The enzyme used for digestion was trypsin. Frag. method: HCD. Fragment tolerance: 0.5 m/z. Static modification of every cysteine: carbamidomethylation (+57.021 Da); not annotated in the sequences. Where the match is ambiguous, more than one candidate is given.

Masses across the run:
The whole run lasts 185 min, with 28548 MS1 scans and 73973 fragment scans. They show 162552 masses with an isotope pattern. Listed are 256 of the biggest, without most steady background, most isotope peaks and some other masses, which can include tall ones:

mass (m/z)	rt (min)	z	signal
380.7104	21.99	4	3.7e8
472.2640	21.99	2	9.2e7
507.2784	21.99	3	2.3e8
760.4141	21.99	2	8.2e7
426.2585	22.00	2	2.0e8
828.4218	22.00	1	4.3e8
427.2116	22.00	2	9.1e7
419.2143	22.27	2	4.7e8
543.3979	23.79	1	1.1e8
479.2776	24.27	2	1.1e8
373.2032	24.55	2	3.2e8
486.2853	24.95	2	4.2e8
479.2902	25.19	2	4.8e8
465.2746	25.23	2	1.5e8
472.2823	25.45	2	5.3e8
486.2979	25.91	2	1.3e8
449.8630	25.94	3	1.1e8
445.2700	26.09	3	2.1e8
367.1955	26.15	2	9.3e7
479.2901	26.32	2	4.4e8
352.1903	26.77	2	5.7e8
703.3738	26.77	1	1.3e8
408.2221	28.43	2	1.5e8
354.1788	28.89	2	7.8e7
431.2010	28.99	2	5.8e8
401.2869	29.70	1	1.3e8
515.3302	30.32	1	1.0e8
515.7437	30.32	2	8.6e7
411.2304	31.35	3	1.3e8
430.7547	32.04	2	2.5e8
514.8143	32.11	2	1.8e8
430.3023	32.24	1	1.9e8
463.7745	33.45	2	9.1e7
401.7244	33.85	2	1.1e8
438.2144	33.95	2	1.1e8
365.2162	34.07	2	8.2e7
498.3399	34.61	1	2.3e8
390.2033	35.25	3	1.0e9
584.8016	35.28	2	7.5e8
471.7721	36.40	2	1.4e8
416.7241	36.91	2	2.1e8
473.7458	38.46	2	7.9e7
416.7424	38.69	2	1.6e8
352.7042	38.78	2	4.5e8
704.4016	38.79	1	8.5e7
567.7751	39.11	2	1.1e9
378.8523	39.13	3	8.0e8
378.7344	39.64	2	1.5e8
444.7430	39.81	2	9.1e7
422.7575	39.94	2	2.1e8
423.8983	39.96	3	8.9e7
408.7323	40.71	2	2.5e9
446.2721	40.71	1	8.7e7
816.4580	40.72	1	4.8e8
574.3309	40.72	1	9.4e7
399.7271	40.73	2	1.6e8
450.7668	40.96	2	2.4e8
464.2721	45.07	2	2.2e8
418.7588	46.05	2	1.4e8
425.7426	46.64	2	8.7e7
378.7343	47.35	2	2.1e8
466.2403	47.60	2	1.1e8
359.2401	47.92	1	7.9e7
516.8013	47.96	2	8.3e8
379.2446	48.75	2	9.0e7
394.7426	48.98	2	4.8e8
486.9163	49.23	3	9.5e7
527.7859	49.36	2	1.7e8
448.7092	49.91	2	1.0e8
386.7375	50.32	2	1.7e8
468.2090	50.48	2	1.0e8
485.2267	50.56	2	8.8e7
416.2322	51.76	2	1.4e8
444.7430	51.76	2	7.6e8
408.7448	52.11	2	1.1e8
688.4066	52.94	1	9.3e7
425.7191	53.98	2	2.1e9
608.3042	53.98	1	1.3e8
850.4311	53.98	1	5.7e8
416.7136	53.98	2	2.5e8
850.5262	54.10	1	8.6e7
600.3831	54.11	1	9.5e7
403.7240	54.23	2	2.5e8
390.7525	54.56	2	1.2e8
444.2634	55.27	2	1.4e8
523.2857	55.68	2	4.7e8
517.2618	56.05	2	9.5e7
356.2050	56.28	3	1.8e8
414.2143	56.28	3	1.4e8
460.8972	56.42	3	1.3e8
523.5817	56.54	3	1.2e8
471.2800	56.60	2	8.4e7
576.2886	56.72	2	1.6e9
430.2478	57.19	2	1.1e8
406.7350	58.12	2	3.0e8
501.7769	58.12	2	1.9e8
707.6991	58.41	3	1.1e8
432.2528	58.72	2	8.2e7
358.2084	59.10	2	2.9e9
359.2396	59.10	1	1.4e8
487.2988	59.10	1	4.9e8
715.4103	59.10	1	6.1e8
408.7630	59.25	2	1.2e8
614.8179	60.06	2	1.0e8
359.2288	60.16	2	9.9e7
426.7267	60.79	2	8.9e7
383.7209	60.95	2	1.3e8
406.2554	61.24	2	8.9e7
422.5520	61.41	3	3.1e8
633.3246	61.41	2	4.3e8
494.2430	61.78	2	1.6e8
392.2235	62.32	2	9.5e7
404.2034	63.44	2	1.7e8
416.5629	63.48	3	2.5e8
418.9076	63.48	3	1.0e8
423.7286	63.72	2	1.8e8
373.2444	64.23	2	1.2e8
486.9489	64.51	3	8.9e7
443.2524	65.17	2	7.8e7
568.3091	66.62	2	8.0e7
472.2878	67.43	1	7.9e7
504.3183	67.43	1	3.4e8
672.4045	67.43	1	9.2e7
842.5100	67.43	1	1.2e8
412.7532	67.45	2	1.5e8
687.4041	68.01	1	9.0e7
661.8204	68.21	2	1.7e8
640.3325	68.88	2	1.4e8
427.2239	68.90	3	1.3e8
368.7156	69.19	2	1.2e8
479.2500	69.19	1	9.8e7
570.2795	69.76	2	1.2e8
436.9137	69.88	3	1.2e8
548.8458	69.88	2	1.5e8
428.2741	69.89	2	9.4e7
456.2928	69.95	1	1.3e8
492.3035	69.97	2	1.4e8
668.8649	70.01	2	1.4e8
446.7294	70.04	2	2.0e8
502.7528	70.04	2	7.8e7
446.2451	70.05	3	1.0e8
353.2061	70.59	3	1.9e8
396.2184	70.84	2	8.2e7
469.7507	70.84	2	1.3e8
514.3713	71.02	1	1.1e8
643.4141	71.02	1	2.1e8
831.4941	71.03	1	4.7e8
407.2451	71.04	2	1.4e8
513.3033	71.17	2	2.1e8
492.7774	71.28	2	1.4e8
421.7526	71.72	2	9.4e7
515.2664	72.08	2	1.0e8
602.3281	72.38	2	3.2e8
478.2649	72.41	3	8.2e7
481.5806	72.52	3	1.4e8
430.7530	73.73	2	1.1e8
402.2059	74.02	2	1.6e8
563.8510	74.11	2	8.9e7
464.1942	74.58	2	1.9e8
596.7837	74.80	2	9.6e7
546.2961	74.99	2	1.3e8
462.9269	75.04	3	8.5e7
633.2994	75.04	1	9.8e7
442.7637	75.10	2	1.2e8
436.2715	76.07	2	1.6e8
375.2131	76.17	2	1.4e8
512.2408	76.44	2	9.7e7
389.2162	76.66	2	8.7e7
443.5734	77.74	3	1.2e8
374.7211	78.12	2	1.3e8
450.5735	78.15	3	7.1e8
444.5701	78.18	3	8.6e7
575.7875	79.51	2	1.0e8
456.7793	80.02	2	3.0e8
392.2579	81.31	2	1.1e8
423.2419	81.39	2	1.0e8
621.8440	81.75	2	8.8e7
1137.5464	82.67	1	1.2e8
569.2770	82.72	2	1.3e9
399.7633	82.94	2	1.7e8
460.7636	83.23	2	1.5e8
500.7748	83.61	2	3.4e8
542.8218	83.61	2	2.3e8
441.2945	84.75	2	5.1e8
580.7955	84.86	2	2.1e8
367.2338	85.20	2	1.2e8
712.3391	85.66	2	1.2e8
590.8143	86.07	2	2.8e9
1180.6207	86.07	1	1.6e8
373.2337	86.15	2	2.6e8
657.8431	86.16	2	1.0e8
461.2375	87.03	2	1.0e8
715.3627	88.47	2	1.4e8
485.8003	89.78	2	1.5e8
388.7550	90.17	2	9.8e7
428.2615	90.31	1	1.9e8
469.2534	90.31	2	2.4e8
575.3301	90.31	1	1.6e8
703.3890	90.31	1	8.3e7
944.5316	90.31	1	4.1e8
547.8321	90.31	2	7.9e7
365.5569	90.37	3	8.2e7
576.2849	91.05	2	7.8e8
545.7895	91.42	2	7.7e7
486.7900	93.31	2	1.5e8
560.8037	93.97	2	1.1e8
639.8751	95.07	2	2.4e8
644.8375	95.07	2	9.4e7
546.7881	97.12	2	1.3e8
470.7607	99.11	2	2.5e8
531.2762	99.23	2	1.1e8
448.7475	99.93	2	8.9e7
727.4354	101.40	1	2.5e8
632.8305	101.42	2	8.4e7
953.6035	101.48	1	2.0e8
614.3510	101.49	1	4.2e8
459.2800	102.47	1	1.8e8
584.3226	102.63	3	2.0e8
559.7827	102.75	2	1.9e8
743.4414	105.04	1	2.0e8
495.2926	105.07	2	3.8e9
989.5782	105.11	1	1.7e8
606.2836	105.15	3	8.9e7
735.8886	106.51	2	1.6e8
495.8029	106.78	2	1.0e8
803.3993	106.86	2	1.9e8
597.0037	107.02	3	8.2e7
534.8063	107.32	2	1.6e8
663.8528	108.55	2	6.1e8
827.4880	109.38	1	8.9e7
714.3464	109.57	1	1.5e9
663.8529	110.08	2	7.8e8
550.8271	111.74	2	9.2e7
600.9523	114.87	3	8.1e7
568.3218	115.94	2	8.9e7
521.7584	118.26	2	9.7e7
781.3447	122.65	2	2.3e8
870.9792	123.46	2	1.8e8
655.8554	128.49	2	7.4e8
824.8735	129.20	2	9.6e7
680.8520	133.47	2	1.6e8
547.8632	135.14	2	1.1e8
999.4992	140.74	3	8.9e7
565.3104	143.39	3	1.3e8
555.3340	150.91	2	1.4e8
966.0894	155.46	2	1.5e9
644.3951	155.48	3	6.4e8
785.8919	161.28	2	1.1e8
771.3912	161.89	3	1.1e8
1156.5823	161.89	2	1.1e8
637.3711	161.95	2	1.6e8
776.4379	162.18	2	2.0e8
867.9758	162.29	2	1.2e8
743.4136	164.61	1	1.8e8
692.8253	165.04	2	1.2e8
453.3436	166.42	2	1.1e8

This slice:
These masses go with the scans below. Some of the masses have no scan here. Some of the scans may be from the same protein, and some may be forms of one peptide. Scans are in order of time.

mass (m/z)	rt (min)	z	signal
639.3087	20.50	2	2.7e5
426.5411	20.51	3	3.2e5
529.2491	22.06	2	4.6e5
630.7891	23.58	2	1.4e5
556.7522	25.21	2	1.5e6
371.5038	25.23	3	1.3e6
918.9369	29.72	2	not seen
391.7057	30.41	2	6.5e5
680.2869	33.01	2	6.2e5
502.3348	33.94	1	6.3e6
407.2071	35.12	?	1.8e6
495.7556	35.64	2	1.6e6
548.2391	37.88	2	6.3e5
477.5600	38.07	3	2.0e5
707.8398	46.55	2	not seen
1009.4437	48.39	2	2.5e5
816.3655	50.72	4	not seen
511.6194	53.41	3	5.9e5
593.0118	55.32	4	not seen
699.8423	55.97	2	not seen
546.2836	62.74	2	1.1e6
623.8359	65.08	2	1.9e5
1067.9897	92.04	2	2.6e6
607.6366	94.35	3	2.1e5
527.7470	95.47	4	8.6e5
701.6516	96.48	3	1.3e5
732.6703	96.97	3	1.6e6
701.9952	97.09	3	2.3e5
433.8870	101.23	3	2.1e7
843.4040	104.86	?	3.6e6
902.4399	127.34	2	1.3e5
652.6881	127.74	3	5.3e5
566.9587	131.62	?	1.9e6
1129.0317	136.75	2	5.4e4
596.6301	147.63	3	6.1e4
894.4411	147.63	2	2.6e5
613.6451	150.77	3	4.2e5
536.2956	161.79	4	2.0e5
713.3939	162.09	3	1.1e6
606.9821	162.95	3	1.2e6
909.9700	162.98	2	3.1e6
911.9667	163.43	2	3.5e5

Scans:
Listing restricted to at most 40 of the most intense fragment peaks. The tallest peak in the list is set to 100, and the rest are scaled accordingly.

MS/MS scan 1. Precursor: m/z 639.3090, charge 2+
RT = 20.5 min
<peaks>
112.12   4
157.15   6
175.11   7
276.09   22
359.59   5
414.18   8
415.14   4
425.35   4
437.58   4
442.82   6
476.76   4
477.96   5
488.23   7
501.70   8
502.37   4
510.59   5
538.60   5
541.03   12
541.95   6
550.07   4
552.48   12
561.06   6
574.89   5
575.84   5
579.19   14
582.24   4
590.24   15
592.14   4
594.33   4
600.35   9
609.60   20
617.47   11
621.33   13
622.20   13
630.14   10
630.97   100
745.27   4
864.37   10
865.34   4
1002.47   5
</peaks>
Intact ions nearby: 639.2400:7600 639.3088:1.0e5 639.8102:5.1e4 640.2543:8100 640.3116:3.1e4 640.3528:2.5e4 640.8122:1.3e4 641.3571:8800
What each peak is: y2 (276.09); b5-18 (590.24); b9(2+) or y9-18(2+) (552.48); precursor-18(2+) (630.14); y7 (864.37); b3 (414.18); b8(2+) (501.70); y1 (175.11); y8-18(2+) (488.23); y1-18 (157.15); b8 (1002.47); b6 (745.27); y7 13C (865.34)
Sequence: RQEHGHQETR, very high, 98%

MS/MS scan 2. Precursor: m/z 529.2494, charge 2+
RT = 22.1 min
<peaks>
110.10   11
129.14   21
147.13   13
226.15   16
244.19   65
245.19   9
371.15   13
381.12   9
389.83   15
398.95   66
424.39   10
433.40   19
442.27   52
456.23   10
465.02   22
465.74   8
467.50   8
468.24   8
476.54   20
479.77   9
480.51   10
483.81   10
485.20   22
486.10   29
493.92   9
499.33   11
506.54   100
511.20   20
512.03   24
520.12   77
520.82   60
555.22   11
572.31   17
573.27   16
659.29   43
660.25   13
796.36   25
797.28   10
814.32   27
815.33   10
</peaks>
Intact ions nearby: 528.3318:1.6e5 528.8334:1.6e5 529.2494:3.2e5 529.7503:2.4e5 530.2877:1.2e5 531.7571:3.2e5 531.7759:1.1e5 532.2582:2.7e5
What each peak is: precursor-18(2+) (520.12); y8(2+) or b4 (398.95); y2 (244.19); y9(2+) (442.27); y7 (659.29); b5 (486.10); b9 (814.32); y8 (796.36); y5 (485.20); y1-18 (129.14); y6 (572.31); y2-18 (226.15); y1 (147.13); y7 13C (660.25); a4 or y4-17 (371.15); Imm-H (110.10); b6-18 or y6-17 (555.22); b9 13C (815.33); y8 13C (797.28); b4-18 (381.12)
Sequence: SSSHSSPGSPK, very high, 99%

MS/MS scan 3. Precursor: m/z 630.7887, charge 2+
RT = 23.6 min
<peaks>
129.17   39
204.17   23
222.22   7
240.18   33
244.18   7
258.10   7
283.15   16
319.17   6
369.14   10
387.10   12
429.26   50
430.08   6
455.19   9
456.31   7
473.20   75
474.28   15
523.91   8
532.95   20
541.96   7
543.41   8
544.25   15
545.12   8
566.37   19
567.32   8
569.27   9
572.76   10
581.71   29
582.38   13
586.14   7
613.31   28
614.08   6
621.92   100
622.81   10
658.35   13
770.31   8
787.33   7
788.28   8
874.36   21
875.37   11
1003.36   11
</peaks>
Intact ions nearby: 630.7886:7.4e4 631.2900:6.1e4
What each peak is: precursor-18(2+) (621.92); y5 (473.20); y1-18 (129.17); b2-18 (240.18); y2 (204.17); y9 (874.36); y11(2+) (566.37); y6 (544.25); y7 (658.35); b3 (387.10); y10 (1003.36); y9 13C (875.37); b3-18 (369.14); y5-18 (455.19); b7-18 or y8-17 (770.31); b7 (788.28); y8 (787.33); b5-17 (586.14); b2 (258.10); y3 (319.17)
Sequence: EKESENAPGDGK, very high, 99%

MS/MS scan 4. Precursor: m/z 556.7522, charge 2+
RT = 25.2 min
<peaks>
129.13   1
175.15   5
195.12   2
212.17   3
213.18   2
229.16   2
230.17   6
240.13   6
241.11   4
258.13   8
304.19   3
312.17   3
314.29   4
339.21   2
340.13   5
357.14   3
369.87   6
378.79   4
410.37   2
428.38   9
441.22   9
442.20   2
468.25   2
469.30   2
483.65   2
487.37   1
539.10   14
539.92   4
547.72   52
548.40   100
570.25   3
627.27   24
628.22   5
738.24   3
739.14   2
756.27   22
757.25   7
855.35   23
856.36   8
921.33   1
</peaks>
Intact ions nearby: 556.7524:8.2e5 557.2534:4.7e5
What each peak is: precursor-18(2+) (547.72); y5 (627.27); y7 (855.35); y6 (756.27); y7(2+) (428.38); y3 (441.22); y7 13C (856.36); b2 (258.13); y6 13C (757.25); b2-18 (240.13); a2 (230.17); y5 13C (628.22); y1 (175.15); b3-17 (340.13); y5(2+) (314.29); y6(2+) (378.79); y2 (304.19); b3 (357.14); y4 (570.25); y6-18 (738.24); b3-18 (339.21); b4-18 (468.25); y3 13C (442.20); b8-17 (921.33)
Sequence: QEVEGEHER, very high, 99%

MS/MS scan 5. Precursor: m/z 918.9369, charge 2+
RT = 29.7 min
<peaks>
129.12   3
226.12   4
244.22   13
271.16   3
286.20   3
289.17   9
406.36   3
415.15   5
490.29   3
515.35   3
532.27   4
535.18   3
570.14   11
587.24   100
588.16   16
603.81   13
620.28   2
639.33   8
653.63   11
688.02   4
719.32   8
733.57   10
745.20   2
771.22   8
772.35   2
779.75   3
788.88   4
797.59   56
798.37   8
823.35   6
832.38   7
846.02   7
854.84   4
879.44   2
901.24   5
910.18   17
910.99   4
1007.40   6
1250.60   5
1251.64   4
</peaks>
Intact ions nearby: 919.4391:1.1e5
What each peak is: b5 (587.24); b15(2+) (797.59); precursor-18(2+) (910.18); b5 13C (588.16); b12(2+) (603.81); y2 (244.22); b13(2+) (653.63); b5-17 (570.14); b14(2+) (733.57); b7 (771.22); y8 (832.38); y12 (1250.60); b3 (415.15); y2-18 (226.12); y4 (532.27); y12 13C (1251.64); y4-17 (515.35); b2 (286.20); b7 13C (772.35)
Sequence: REEGDPSPHSGGVCKPK, very high, 99%

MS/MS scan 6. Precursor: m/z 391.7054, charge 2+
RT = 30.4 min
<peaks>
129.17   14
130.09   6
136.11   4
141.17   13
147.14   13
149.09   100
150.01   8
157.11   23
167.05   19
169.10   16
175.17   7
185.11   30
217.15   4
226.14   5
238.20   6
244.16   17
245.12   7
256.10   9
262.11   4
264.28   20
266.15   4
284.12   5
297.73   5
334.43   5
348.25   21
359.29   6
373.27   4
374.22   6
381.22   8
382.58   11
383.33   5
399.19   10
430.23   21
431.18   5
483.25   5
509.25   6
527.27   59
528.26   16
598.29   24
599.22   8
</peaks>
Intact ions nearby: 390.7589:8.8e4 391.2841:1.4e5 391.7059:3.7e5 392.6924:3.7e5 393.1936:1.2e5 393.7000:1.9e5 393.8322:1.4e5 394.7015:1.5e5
What each peak is: y5 (527.27); b2 (185.11); y6 (598.29); a2 (157.11); y4 (430.23); y7(2+) (348.25); y5(2+) (264.28); b2-18 (167.05); y2-18 (244.16); y5 13C (528.26); y1-18 (129.17); y1 (147.14); precursor-18(2+) (382.58); b3 (256.10); y6 13C (599.22); b3-18 (238.20); y5-18 (509.25); y4 13C (431.18); y2 (262.11)
Sequence: SPAPPADK, very high, 99%

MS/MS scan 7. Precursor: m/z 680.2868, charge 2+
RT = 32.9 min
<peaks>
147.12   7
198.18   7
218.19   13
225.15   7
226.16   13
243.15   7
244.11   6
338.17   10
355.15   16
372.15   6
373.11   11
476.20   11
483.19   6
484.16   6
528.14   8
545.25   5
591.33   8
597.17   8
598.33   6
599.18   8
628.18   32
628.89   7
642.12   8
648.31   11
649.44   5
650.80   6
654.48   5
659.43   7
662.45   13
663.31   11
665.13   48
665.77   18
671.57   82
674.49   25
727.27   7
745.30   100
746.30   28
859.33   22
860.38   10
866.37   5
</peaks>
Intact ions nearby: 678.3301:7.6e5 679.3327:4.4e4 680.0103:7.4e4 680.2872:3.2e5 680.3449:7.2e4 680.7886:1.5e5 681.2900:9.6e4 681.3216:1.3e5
What each peak is: y7 (745.30); precursor-18(2+) (671.57); y7 13C (746.30); y8 (859.33); b3-17 (355.15); b2-17 (226.16); y2 (218.19); y4 (476.20); y7(2+) (373.11); y6 (648.31); y8 13C (860.38); y5 (591.33); b5-18 (597.17); b2 (243.15); y7-18 (727.27); b2-18 (225.15); y1 (147.12); b4-18 (483.19); b3 (372.15); y6 13C (649.44); b8-18 (866.37)
Sequence: QNEENPGDEEAK, very high, 99%

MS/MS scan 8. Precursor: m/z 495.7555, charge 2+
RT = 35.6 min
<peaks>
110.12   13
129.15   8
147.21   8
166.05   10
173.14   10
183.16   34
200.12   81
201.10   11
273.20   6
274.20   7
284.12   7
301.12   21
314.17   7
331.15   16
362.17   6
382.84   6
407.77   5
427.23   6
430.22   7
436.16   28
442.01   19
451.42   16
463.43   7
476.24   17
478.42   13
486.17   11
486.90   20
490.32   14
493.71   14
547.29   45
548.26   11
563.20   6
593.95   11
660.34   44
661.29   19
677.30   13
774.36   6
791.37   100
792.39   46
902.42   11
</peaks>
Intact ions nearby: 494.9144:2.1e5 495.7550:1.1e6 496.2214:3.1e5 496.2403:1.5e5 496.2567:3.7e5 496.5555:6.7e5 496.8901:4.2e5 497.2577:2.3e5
What each peak is: y7 (791.37); b2 (200.12); y7 13C (792.39); y5 (547.29); y6 (660.34); b2-17 (183.16); precursor-18(2+) (486.90); y6 13C (661.29); y4 (476.24); y8-18(2+) (451.42); b3 (331.15); y8-17 (902.42); y5 13C (548.26); y1-18 (129.15); y1 (147.21); y5(2+) (274.20); b3-17 (314.17); b4-17 (427.23); y7-17 (774.36); y3 (362.17)
Sequence: AQMLANQSK, very high, 99%

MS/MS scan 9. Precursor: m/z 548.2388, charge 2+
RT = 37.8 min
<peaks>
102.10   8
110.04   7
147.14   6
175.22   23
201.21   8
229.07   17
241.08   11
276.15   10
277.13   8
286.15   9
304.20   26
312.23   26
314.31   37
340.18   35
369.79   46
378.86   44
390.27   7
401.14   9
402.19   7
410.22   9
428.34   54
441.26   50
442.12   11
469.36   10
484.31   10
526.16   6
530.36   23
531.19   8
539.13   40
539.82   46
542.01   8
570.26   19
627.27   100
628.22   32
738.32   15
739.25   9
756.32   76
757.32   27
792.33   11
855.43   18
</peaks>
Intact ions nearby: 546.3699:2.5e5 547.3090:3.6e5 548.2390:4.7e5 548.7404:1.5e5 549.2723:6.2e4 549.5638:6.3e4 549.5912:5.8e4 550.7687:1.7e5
Against scan 4, this peptide measures about 17.03 Da lighter. Recurring here: that scan's y3, y4, y5, y5(2+), y6, y6(2+), y7 and y7(2+). Shifted by that mass: scan 4's b2 to 241.08, b3 to 340.18.
What each peak is: y5 (627.27); y6 (756.32); y7(2+) (428.34); y3 (441.26); y6(2+) (378.86); precursor-18(2+) (539.13); y5(2+) (314.31); b3 (340.18); y5 13C (628.22); y6 13C (757.32); y2 (304.20); a3 (312.23); y1 (175.22); y4 (570.26); y7 (855.43); y6-18 (738.32); b2 (241.08); b7 (792.33); y3 13C (442.12); b4 (469.36); y6-18 13C (739.25); Imm-H (110.04); b5 (526.16)
Sequence: [Gln->pyro-Glu]-QEVEGEHER, very high, 99%

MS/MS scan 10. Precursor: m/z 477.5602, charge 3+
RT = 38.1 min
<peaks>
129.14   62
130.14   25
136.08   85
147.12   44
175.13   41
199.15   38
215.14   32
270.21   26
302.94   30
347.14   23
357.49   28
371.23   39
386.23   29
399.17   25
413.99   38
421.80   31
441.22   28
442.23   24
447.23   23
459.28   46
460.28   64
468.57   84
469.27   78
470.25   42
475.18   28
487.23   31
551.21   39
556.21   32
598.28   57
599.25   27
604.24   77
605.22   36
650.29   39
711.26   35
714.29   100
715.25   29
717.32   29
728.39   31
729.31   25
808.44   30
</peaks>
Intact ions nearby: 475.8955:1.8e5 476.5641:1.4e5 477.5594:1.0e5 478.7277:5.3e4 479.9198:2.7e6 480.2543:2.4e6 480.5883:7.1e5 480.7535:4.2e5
What each peak is: y5 (714.29); Imm-Y (136.08); b5 (604.24); y1-18 (129.14); y1 (147.12); y4 (551.21); y6(2+) (413.99); b5 13C (605.22); b5(2+) (302.94); b6 (717.32); y3-18 (386.23); y5 13C (715.25); b4 (475.18); y5(2+) (357.49); a4 (447.23); b3 (347.14)
Sequence: KM[Oxidation]AQELYM[Oxidation]EQK, very high, 99%

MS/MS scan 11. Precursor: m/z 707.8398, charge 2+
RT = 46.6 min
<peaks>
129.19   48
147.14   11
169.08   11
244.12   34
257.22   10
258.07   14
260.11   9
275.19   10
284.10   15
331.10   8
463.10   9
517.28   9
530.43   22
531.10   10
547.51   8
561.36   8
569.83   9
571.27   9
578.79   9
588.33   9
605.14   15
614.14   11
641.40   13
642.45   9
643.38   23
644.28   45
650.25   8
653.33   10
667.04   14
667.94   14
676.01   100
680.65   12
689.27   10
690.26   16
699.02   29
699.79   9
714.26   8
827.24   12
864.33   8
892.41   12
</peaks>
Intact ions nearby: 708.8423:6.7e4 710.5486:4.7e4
Against scan 10, the neutral mass is about 15.99 Da lighter. Shared peaks include that scan's y1 and y5. Moved by the same mass: that scan's b3 to 331.10, b5 to 588.33.
What each peak is: y1-18 (129.19); y10(2+) (644.28); precursor-18(2+) (699.02); y2-17 (258.07); y6 (827.24); y1 (147.14); y2-18 (257.22); y2 (275.19); b5-17 (571.27); b5 (588.33); b2 (260.11); y5 (714.26); b3 (331.10); b7 (864.33)
Sequence: KMAQELYM[Oxidation]EQK, very high, 99%

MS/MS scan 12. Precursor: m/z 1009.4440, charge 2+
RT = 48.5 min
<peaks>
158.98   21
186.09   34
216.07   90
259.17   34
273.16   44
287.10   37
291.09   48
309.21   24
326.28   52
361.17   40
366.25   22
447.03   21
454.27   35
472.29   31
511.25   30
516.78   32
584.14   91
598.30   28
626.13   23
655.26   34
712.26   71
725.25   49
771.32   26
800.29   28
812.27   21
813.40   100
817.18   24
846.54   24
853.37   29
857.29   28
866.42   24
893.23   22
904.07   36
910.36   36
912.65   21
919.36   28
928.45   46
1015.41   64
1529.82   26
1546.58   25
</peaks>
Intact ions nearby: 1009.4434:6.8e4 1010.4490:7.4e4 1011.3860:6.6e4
What each peak is: y9 (813.40); y6 (584.14); b3 (216.07); y8 (712.26); y11 (1015.41); y3 (291.09); y10 (928.45); b4 (287.10); y10-18 (910.36); b6-18 (454.27); y7 (655.26); b6 (472.29); b7-18 (511.25); b21-18(2+) (919.36); y19-18(2+) (857.29); b8-18 (598.30); b10-17 (800.29); y17 (1546.58); b10 (817.18); y19(2+) (866.42); b2 (158.98); y5 (447.03)
Sequence: SAGAGQGSSNSVSDTGAHGVQGS, very high, 99%

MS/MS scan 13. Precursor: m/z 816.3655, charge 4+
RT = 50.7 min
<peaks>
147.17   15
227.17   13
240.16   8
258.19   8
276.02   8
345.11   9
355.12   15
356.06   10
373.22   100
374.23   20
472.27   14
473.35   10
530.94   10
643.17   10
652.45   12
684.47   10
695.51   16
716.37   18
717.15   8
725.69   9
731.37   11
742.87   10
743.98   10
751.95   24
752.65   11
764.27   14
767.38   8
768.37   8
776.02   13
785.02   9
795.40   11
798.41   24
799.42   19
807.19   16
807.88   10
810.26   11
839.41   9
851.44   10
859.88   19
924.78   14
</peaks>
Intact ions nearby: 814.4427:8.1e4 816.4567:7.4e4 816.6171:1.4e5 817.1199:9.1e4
What each peak is: y3 (373.22); y7-18 (798.41); b12(2+) (751.95); y3 13C (374.23); b14(2+) (859.88); b11(2+) (716.37); y1 (147.17); y3-18 (355.12); y4 (472.27); b15(2+) (924.78); b13(2+) (795.40); b8(2+) or b13(3+) (530.94); y2 (276.02); y2-18 (258.19)
Sequence: RKELEM[Oxidation]EQQNEASEENNDQQSQEVPEK, high, 90%

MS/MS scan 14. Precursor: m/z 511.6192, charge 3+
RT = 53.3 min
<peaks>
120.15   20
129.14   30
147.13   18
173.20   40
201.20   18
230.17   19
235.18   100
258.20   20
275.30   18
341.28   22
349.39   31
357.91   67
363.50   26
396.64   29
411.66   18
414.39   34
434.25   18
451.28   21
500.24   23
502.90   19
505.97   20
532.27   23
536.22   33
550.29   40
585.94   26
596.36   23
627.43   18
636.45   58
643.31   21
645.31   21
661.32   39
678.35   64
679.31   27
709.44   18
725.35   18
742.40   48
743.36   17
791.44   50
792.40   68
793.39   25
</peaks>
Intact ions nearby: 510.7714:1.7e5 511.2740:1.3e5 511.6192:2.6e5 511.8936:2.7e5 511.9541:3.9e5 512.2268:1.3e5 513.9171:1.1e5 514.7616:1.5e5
What each peak is: y5 (678.35); y6 (791.44); b6 (742.40); y4 (550.29); y5-17 (661.32); y1-18 or b2(2+) (129.14); y6(2+) (396.64); y5 13C (679.31); y4-18 (532.27); b5 (643.31); y3 (451.28); precursor-18(3+) (505.97); b4(2+) (258.20); y3-17 (434.25); y1 (147.13); b6-17 (725.35); b6 13C (743.36)
Sequence: KKEEQVIQVW[Trp->Kynurenin]NK, high, 90%

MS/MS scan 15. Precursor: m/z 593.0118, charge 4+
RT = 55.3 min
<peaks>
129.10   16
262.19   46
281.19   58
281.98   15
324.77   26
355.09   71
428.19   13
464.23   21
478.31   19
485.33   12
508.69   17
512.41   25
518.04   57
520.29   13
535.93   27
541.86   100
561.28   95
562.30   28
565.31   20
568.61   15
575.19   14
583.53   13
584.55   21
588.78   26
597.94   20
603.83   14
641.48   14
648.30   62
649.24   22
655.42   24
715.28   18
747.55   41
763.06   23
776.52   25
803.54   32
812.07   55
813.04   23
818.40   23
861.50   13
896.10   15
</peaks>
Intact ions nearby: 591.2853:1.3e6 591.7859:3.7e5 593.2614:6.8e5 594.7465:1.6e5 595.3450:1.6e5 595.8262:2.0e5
What each peak is: b14(3+) (541.86); y5 (561.28); y6 (648.30); b13(3+) (518.04); b14(2+) (812.07); y2 (262.19); y7 (747.55); y15(2+) (803.54); y5 13C (562.30); y6(2+) (324.77); precursor-18(4+) (588.78); b13(2+) (776.52); b11(2+) (655.42); b14-98(2+) (763.06); y8 (818.40); y6 13C (649.24); y4 (464.23); precursor-98(4+) (568.61); b16-18(2+) (896.10); b15(2+) (861.50)
Sequence: KFS[Phospho]PSHSSM[Oxidation]SHLEAVSPSDSR, low, 55%; KFSPS[Phospho]HSSM[Oxidation]SHLEAVSPSDSR, very low, 10%; KFSPSHS[Phospho]SM[Oxidation]SHLEAVSPSDSR, very low, 5%; KFSPSHSS[Phospho]M[Oxidation]SHLEAVSPSDSR, very low, 5%

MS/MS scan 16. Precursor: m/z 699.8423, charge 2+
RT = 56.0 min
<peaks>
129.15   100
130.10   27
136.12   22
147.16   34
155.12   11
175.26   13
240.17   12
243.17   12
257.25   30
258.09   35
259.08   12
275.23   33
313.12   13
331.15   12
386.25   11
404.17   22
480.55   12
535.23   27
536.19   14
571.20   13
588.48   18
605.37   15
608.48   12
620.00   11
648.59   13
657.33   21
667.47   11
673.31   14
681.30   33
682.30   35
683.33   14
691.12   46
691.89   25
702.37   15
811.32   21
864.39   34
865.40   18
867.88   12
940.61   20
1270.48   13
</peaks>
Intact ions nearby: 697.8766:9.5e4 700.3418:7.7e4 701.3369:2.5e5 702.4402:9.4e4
Against scan 11, this peptide measures about 15.99 Da lighter. Recurring here: that scan's b3, b5, b7, y1 and y2. Shifted by that mass: that scan's y6 to 811.32.
What each peak is: y1-18 (129.15); precursor-18(2+) (691.12); y2-17 (258.09); y1 (147.16); b7 (864.39); y5-17 (681.30); y2 (275.23); y2-18 (257.25); y4 (535.23); Imm-Y (136.12); y3 (404.17); y6 (811.32); y7 (940.61); b5 (588.48); b7 13C (865.40); b3-18 (313.12); y10 (1270.48); b5-17 (571.20); b3 (331.15); b2-17 (243.17); y3-18 (386.25)
Sequence: KMAQELYMEQK, very high, 99%

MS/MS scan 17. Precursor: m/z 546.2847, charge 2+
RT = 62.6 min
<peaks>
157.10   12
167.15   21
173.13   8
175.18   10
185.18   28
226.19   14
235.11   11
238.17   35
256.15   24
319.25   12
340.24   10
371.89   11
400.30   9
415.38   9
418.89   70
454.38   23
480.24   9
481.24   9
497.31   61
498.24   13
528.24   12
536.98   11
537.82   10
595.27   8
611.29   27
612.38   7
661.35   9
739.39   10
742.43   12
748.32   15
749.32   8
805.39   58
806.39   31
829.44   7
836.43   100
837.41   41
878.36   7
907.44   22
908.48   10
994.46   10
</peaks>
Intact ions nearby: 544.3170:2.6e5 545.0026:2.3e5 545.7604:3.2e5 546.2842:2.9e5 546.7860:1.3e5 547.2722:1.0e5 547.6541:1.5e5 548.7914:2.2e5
What each peak is: y7 (836.43); y7(2+) (418.89); y4 (497.31); y7 13C (837.41); b3-18 (238.17); b2 (185.18); y5 (611.29); b3 (256.15); y8(2+) (454.38); y8 (907.44); b2-18 (167.15); y4 13C (498.24); a2 or y1-18 (157.10); y9 (994.46); y8 13C (908.48); y1 (175.18); y6 (739.39); y4-17 (480.24); b5 (481.24); y3 (400.30); b6 (595.27); y5 13C (612.38)
Sequence: PSAPQNPPQR, very high, 99%

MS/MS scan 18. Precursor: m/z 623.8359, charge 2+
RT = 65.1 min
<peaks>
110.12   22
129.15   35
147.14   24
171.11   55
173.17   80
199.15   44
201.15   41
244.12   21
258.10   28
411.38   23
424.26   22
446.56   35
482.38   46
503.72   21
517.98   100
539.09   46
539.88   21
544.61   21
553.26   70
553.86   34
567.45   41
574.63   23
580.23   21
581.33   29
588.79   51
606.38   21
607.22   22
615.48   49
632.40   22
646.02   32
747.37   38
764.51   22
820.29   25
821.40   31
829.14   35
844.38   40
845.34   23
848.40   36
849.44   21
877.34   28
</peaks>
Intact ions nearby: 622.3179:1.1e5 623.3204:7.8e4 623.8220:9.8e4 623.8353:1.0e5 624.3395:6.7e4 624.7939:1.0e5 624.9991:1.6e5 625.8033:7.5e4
What each peak is: a2 (171.11); b5-18 (482.38); b2 (199.15); y7 (747.37); y8 (848.40); y11(2+) (574.63); y6 (632.40); y8 13C (849.44)
Sequence: VVEATN[Deamidated]SVTAVR, very high, 98%

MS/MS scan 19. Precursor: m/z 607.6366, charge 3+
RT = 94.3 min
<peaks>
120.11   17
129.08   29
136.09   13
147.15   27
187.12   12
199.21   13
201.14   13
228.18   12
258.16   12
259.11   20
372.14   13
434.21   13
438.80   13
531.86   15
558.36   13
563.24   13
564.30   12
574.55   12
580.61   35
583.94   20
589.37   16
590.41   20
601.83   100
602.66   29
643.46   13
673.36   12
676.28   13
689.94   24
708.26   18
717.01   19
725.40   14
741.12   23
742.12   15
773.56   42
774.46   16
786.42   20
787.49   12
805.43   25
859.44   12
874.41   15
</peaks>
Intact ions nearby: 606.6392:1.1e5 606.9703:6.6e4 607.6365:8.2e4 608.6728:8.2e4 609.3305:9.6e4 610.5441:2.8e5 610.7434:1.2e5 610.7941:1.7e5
What each peak is: precursor-18(3+) (601.83); y13(2+) or b13(2+) (773.56); y1-18 (129.08); y1 (147.15); y7 (805.43); b2-17 or y2-17 (259.11); y12(2+) (717.01); y9(2+) (531.86); y5 (563.24); b3-17 (372.14); y6 (676.28); y4 (434.21); b2-18 or y2-18 (258.16)
Sequence: QM[Oxidation]LEQLKEEIEASEK, very high, 99%

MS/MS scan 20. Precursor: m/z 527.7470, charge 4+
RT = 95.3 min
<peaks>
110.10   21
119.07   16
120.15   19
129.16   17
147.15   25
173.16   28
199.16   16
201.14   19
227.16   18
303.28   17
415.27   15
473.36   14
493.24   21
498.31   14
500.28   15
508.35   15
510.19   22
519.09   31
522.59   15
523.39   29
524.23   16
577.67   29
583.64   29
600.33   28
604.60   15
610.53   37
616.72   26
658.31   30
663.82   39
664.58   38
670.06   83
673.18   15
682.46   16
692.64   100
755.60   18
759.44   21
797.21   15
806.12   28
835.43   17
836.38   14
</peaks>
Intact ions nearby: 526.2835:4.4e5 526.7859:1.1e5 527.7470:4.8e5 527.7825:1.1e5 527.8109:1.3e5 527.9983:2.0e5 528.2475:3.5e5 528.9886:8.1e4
What each peak is: y16(3+) (670.06); precursor-18(4+) (523.39); y13(2+) (806.12); y1 (147.15); Imm-H (110.10); y4 (493.24); Imm-F (120.15); y12(2+) (755.60); y1-18 (129.16); y7 (835.43); y3 (303.28); b4 (498.31)
Sequence: TCVHTFFDHQDQVW[Trp->Kynurenin]GVK, high, 90%

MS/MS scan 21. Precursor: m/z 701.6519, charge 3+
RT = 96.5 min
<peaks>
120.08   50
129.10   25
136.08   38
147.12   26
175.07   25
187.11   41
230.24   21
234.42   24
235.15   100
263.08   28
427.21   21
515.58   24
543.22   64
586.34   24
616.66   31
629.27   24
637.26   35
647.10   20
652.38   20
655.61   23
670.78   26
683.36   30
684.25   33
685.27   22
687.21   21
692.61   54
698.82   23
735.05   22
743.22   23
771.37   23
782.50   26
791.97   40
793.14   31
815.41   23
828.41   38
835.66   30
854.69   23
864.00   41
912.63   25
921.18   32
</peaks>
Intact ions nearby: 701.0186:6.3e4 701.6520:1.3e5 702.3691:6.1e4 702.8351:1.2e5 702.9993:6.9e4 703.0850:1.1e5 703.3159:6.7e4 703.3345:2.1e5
What each peak is: a2 (235.15); Imm-F (120.08); y16(2+) (864.00); y14(2+) (791.97); Imm-Y (136.08); y17(2+) (921.18); y15(2+) (835.66); b2 (263.08); y1 (147.12); y1-18 (129.10); y12(2+) (698.82); y11(2+) (655.61); y7(2+) (427.21)
Sequence: DFNGSDASTQLNTHYAFSK, very high, 99%

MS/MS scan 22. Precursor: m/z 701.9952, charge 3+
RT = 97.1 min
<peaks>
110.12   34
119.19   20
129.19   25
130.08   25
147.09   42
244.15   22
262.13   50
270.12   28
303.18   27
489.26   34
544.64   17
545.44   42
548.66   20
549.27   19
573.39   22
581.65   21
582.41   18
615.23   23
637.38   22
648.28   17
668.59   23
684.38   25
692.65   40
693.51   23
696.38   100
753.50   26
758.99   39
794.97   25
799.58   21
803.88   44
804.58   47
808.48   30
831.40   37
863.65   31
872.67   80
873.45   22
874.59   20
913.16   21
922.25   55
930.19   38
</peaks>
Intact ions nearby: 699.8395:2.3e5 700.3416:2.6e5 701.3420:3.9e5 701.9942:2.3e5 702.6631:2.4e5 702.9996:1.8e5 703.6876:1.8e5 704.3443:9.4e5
Against scan 20, the neutral mass is about 4.00 Da lighter. The peaks in common include scan 20's y1 and y3. Moved by the same mass, divided by the ion's charge: scan 20's y4 to 489.26, y7 to 831.40, y12(2+) to 753.50, y13(2+) to 803.88, y16(3+) to 668.59.
What each peak is: y14(2+) (872.67); y15(2+) (922.25); b2 (262.13); y13(2+) (803.88); y1 (147.09); b12(2+) (758.99); b15(2+) (930.19); y7 (831.40); Imm-H (110.12); y4 (489.26); b13(2+) (808.48); y3 (303.18); y12(2+) (753.50); y1-17 (130.08); y13-18(2+) (794.97); y16(3+) (668.59); y15(3+) (615.23); b9(2+) (573.39); b10(2+) (637.38); b2-18 (244.15); y15-18(2+) (913.16); y9(2+) (548.66)
Sequence: TCVHTFFDHQDQVWGVK, very high, 99%

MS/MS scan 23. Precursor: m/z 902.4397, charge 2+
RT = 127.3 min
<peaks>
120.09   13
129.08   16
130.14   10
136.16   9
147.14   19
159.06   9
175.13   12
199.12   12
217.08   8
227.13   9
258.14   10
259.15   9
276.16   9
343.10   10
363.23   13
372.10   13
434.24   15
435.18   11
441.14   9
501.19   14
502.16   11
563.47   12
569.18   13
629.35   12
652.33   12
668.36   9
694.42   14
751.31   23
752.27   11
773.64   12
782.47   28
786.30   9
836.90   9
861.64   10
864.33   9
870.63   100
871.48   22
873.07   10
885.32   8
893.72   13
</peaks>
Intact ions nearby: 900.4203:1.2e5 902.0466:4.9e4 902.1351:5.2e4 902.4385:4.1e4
Relative to scan 19, this peptide measures about 17.02 Da lighter. The peaks in common include scan 19's y1, y4 and y5.
What each peak is: b7 (870.63); b7 13C (871.48); y1 (147.14); y1-18 (129.08); y4 (434.24); b4 (501.19); b3 (372.10); precursor-18(2+) (893.72); y3 (363.23); b5 (629.35); y13(2+) (773.64); y5 (563.47); y11(2+) (652.33); y2-18 (258.14); y2 (276.16)
Sequence: [Gln->pyro-Glu]-QM[Oxidation]LEQLKEEIEASEK, very high, 99%

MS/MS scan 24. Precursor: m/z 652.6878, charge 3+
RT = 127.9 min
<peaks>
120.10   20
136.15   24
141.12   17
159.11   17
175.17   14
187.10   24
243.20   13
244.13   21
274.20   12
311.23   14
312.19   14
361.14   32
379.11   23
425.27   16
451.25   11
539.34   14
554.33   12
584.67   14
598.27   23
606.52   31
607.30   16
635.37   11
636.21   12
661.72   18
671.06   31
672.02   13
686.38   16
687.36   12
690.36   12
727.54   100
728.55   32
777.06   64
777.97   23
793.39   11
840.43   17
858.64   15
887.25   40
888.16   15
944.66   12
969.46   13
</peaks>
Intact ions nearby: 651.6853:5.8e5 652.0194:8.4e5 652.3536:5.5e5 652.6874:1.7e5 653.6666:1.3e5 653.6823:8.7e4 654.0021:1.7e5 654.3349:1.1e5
What each peak is: no ion series assigned
Sequence: unknown

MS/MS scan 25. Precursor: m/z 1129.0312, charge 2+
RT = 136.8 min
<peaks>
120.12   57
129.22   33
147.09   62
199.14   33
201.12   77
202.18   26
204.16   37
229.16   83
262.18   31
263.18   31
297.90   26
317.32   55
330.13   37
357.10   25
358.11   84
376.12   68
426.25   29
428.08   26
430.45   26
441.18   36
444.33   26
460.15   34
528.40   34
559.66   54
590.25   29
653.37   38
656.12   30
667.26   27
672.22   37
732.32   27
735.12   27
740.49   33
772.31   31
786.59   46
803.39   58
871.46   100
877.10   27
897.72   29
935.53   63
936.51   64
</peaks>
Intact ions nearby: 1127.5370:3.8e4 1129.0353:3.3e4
What each peak is: b3-18 (358.11); b2 (229.16); a2 (201.12); b3 (376.12); y8 (935.53); y1 (147.09); b7 (803.39); Imm-F (120.12); y3 (317.32); y2 (204.16); y1-18 (129.22); y4 (430.45)
Sequence: EVFLSNLEETCPM[Oxidation]TCILGK, very high, 99%

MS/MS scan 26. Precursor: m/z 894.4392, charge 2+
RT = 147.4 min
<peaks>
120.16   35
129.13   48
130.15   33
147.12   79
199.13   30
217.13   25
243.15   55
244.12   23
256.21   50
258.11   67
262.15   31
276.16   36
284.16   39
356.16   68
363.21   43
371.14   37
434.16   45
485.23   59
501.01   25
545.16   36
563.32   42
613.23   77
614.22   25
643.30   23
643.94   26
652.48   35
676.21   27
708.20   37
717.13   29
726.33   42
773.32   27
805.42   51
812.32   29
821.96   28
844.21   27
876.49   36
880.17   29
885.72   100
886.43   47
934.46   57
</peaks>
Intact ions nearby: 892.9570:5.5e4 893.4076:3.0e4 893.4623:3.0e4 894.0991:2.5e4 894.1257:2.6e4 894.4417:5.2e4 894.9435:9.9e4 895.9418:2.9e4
Compared with scan 23, this peptide measures about 16.00 Da lighter. Recurring here: that scan's y1, y2, y3, y4, y5, y11(2+) and y13(2+). Shifted by that mass: that scan's b3 to 356.16, b4 to 485.23, b5 to 613.23.
What each peak is: precursor-18(2+) (885.72); y1 (147.12); b5 (613.23); b3 (356.16); b4 (485.23); y8 (934.46); b2 (243.15); y7 (805.42); y1-18 (129.13); y4 (434.16); y3 (363.21); y5 (563.32); b6 (726.33); y2 (276.16); y11(2+) (652.48); y12(2+) (717.13); y6 (676.21); y13(2+) (773.32); b5 13C (614.22); y11-18(2+) (643.30)
Sequence: [Gln->pyro-Glu]-QMLEQLKEEIEASEK, very high, 99%

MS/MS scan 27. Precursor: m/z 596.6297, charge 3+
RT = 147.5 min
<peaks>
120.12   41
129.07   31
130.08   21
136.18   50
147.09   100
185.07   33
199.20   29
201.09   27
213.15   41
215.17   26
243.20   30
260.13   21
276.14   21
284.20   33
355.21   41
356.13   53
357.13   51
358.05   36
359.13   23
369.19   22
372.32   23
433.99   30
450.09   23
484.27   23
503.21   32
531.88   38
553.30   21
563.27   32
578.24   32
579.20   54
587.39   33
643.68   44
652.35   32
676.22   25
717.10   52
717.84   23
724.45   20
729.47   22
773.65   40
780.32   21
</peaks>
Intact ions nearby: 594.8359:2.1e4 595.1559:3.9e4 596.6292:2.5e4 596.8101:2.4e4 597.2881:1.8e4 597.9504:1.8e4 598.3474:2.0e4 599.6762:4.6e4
Same neutral mass as scan 26, in a different charge state and at about the same time. The peaks in common include that scan's b3, y1, y2, y5, y6, y11(2+), y12(2+) and y13(2+).
What each peak is: y1 (147.09); b3 (356.13); y12(2+) (717.10); y13(2+) (773.65); y9(2+) (531.88); y5 (563.27); y11(2+) (652.35); y1-18 (129.07); b2 or b4(2+) (243.20); y6 (676.22); y2 (276.14)
Sequence: [Gln->pyro-Glu]-QMLEQLKEEIEASEK, very high, 99%

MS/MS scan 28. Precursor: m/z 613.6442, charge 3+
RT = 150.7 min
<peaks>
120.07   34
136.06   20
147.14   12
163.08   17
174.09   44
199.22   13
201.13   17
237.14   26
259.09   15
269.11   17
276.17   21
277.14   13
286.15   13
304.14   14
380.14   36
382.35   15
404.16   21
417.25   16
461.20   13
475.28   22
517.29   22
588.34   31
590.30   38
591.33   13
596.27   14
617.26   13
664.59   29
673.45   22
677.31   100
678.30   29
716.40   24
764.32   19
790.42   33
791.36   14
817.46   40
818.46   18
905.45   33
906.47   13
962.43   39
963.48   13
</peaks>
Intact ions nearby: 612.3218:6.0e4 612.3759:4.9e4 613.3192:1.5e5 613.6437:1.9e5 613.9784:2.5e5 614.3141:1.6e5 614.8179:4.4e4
What each peak is: y6 (677.31); y9 (962.43); y5 (590.30); y7 (790.42); y8 (905.45); y6 13C (678.30); y4 (475.28); a2 (276.17); b6 (764.32); a1 (163.08); b3 (417.25); y7 13C (791.36); b2 (304.14); b2-18 (286.15); b5 (617.26); y8 13C (906.47); y9 13C (963.48); y5 13C (591.33); y1 (147.14)
Sequence: W[Trp->Kynurenin]LLAEM[Oxidation]LGDLSDSQLK, high, 90%

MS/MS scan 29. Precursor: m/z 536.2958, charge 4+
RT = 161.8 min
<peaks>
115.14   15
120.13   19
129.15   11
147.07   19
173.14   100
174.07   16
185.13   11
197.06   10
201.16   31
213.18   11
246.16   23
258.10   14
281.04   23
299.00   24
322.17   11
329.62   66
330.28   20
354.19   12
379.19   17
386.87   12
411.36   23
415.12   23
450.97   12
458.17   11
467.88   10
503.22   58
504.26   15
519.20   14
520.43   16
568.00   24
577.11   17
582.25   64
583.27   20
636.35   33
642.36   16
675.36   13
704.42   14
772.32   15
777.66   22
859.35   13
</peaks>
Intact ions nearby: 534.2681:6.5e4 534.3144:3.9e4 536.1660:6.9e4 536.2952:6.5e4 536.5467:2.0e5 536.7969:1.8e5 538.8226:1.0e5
What each peak is: a2 (173.14); y5 (503.22); b2 (201.16); b10-18(2+) (568.00); y2 (246.16); y1 (147.07); Imm-F (120.13); b10(2+) (577.11); b9(2+) (520.43); y5 13C (504.26); y6-18 (675.36); b4 (458.17)
Sequence: SLQELFLAHILSPW[Trp->Kynurenin]GAEVK, very low, 35%

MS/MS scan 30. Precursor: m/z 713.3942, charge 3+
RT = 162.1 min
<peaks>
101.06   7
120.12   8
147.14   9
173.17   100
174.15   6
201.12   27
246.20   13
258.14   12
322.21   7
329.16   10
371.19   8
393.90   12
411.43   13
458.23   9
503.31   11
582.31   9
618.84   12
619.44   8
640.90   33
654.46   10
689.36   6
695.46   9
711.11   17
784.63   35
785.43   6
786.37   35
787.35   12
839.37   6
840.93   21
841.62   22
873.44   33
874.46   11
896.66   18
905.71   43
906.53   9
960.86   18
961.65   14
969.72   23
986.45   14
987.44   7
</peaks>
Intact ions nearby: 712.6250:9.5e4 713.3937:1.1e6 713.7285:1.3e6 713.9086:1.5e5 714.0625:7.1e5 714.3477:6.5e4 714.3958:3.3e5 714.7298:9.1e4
What each peak is: a2 (173.17); y16(2+) (905.71); y14(2+) (784.63); y7 (786.37); y8 (873.44); b2 (201.12); y17(2+) (969.72); y15(2+) (840.93); y16-18(2+) (896.66); y13(2+) (711.11); y9 (986.45); y2 (246.20); y11(2+) (618.84); y7 13C (787.35); y7(2+) (393.90); y8 13C (874.46); y5 (503.31); b3 (329.16); y12(2+) (654.46); y1 (147.14); b4 (458.23); Imm-F (120.12); b2(2+) (101.06); y9 13C (987.44); y6 (689.36)
Sequence: SLQELFLAHILSPWGAEVK, very high, 99%

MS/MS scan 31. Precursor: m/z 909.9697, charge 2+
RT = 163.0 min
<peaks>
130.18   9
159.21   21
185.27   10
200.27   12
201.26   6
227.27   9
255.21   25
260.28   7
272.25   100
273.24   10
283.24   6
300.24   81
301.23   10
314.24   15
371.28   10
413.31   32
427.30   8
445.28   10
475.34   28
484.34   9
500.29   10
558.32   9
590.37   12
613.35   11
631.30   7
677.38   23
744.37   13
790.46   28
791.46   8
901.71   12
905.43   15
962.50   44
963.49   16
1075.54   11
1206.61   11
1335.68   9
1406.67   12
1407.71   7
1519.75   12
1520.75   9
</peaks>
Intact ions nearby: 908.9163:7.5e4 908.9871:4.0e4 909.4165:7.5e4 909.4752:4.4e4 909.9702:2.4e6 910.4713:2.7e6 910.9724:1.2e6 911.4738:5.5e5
Against scan 28, this peptide measures about 19.99 Da lighter. The peaks in common include scan 28's y4, y5, y6, y7, y8 and y9. Shifted by that mass: that scan's b6 to 744.37.
What each peak is: a2 (272.25); b2 (300.24); y9 (962.50); b3 (413.31); y4 (475.34); y7 (790.46); y6 (677.38); y9 13C (963.49); y8 (905.43); b6 (744.37); y14 (1519.75); y5 (590.37); y13 (1406.67); y11 (1206.61); b5 (613.35); y10 (1075.54); y3-17 (371.28); b4 (484.34); y14 13C (1520.75); y1-17 (130.18); y12 (1335.68); y7 13C (791.46); y2 (260.28); y13 13C (1407.71); b2-17 (283.24)
Sequence: WLLAEMLGDLSDSQLK, very high, 99%

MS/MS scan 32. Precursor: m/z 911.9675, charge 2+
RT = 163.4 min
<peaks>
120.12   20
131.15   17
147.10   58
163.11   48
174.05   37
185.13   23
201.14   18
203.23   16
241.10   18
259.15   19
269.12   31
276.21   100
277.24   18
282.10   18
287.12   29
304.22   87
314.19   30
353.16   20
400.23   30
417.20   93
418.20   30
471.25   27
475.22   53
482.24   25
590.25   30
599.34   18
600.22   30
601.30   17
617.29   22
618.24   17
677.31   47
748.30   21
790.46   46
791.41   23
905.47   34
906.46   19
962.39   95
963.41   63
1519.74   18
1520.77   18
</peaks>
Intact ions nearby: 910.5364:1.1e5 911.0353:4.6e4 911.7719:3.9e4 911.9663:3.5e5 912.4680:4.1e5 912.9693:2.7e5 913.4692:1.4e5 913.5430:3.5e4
Relative to scan 31, the neutral mass is about 4.00 Da heavier. The peaks in common include that scan's y4, y5, y6, y7, y8, y9 and y14. Shifted by that mass: that scan's b2 to 304.22, b3 to 417.20, b5 to 617.29, b6 to 748.30.
What each peak is: a2 (276.21); y9 (962.39); b3 (417.20); b2 (304.22); y9 13C (963.41); y1 (147.10); y4 (475.22); a1 (163.11); y6 (677.31); y7 (790.46); y8 (905.47); b3 13C (418.20); y5 (590.25); b2-17 (287.12); b4-17 (471.25); y9(2+) (482.24); y7 13C (791.41); b5 (617.29); b6 (748.30); y8 13C (906.46); b5-18 (599.34); y14 (1519.74); y14 13C (1520.77)
Sequence: W[Trp->Kynurenin]LLAEMLGDLSDSQLK, high, 90%

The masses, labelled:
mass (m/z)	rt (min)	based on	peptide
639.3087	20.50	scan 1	RQEHGHQETR
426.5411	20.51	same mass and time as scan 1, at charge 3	RQEHGHQETR
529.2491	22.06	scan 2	SSSHSSPGSPK
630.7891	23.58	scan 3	EKESENAPGDGK
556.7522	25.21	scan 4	QEVEGEHER
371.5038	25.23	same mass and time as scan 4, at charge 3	QEVEGEHER
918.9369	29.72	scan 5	REEGDPSPHSGGVCKPK
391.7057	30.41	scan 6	SPAPPADK
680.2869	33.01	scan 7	QNEENPGDEEAK
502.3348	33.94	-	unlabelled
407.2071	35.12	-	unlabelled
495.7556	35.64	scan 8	AQMLANQSK
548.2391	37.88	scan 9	[Gln->pyro-Glu]-QEVEGEHER
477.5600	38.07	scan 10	KM[Oxidation]AQELYM[Oxidation]EQK
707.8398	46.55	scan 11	KMAQELYM[Oxidation]EQK
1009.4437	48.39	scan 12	SAGAGQGSSNSVSDTGAHGVQGS
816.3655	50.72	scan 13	RKELEM[Oxidation]EQQNEASEENNDQQSQEVPEK
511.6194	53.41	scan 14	KKEEQVIQVW[Trp->Kynurenin]NK
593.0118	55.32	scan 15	KFS[Phospho]PSHSSM[Oxidation]SHLEAVSPSDSR (uncertain)
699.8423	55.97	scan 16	KMAQELYMEQK
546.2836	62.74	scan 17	PSAPQNPPQR
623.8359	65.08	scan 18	VVEATN[Deamidated]SVTAVR
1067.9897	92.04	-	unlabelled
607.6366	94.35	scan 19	QM[Oxidation]LEQLKEEIEASEK
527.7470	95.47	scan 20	TCVHTFFDHQDQVW[Trp->Kynurenin]GVK
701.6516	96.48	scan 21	DFNGSDASTQLNTHYAFSK
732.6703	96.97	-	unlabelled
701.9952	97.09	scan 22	TCVHTFFDHQDQVWGVK
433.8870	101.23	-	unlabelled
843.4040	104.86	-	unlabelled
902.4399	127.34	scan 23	[Gln->pyro-Glu]-QM[Oxidation]LEQLKEEIEASEK
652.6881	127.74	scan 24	unlabelled
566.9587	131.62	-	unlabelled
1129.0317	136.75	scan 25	EVFLSNLEETCPM[Oxidation]TCILGK
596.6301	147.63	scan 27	[Gln->pyro-Glu]-QMLEQLKEEIEASEK
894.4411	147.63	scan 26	[Gln->pyro-Glu]-QMLEQLKEEIEASEK
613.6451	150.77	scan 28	W[Trp->Kynurenin]LLAEM[Oxidation]LGDLSDSQLK
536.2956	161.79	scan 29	SLQELFLAHILSPW[Trp->Kynurenin]GAEVK (only a guess)
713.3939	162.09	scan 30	SLQELFLAHILSPWGAEVK
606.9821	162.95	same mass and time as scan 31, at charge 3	WLLAEMLGDLSDSQLK
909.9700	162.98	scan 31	WLLAEMLGDLSDSQLK
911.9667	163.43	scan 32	W[Trp->Kynurenin]LLAEMLGDLSDSQLK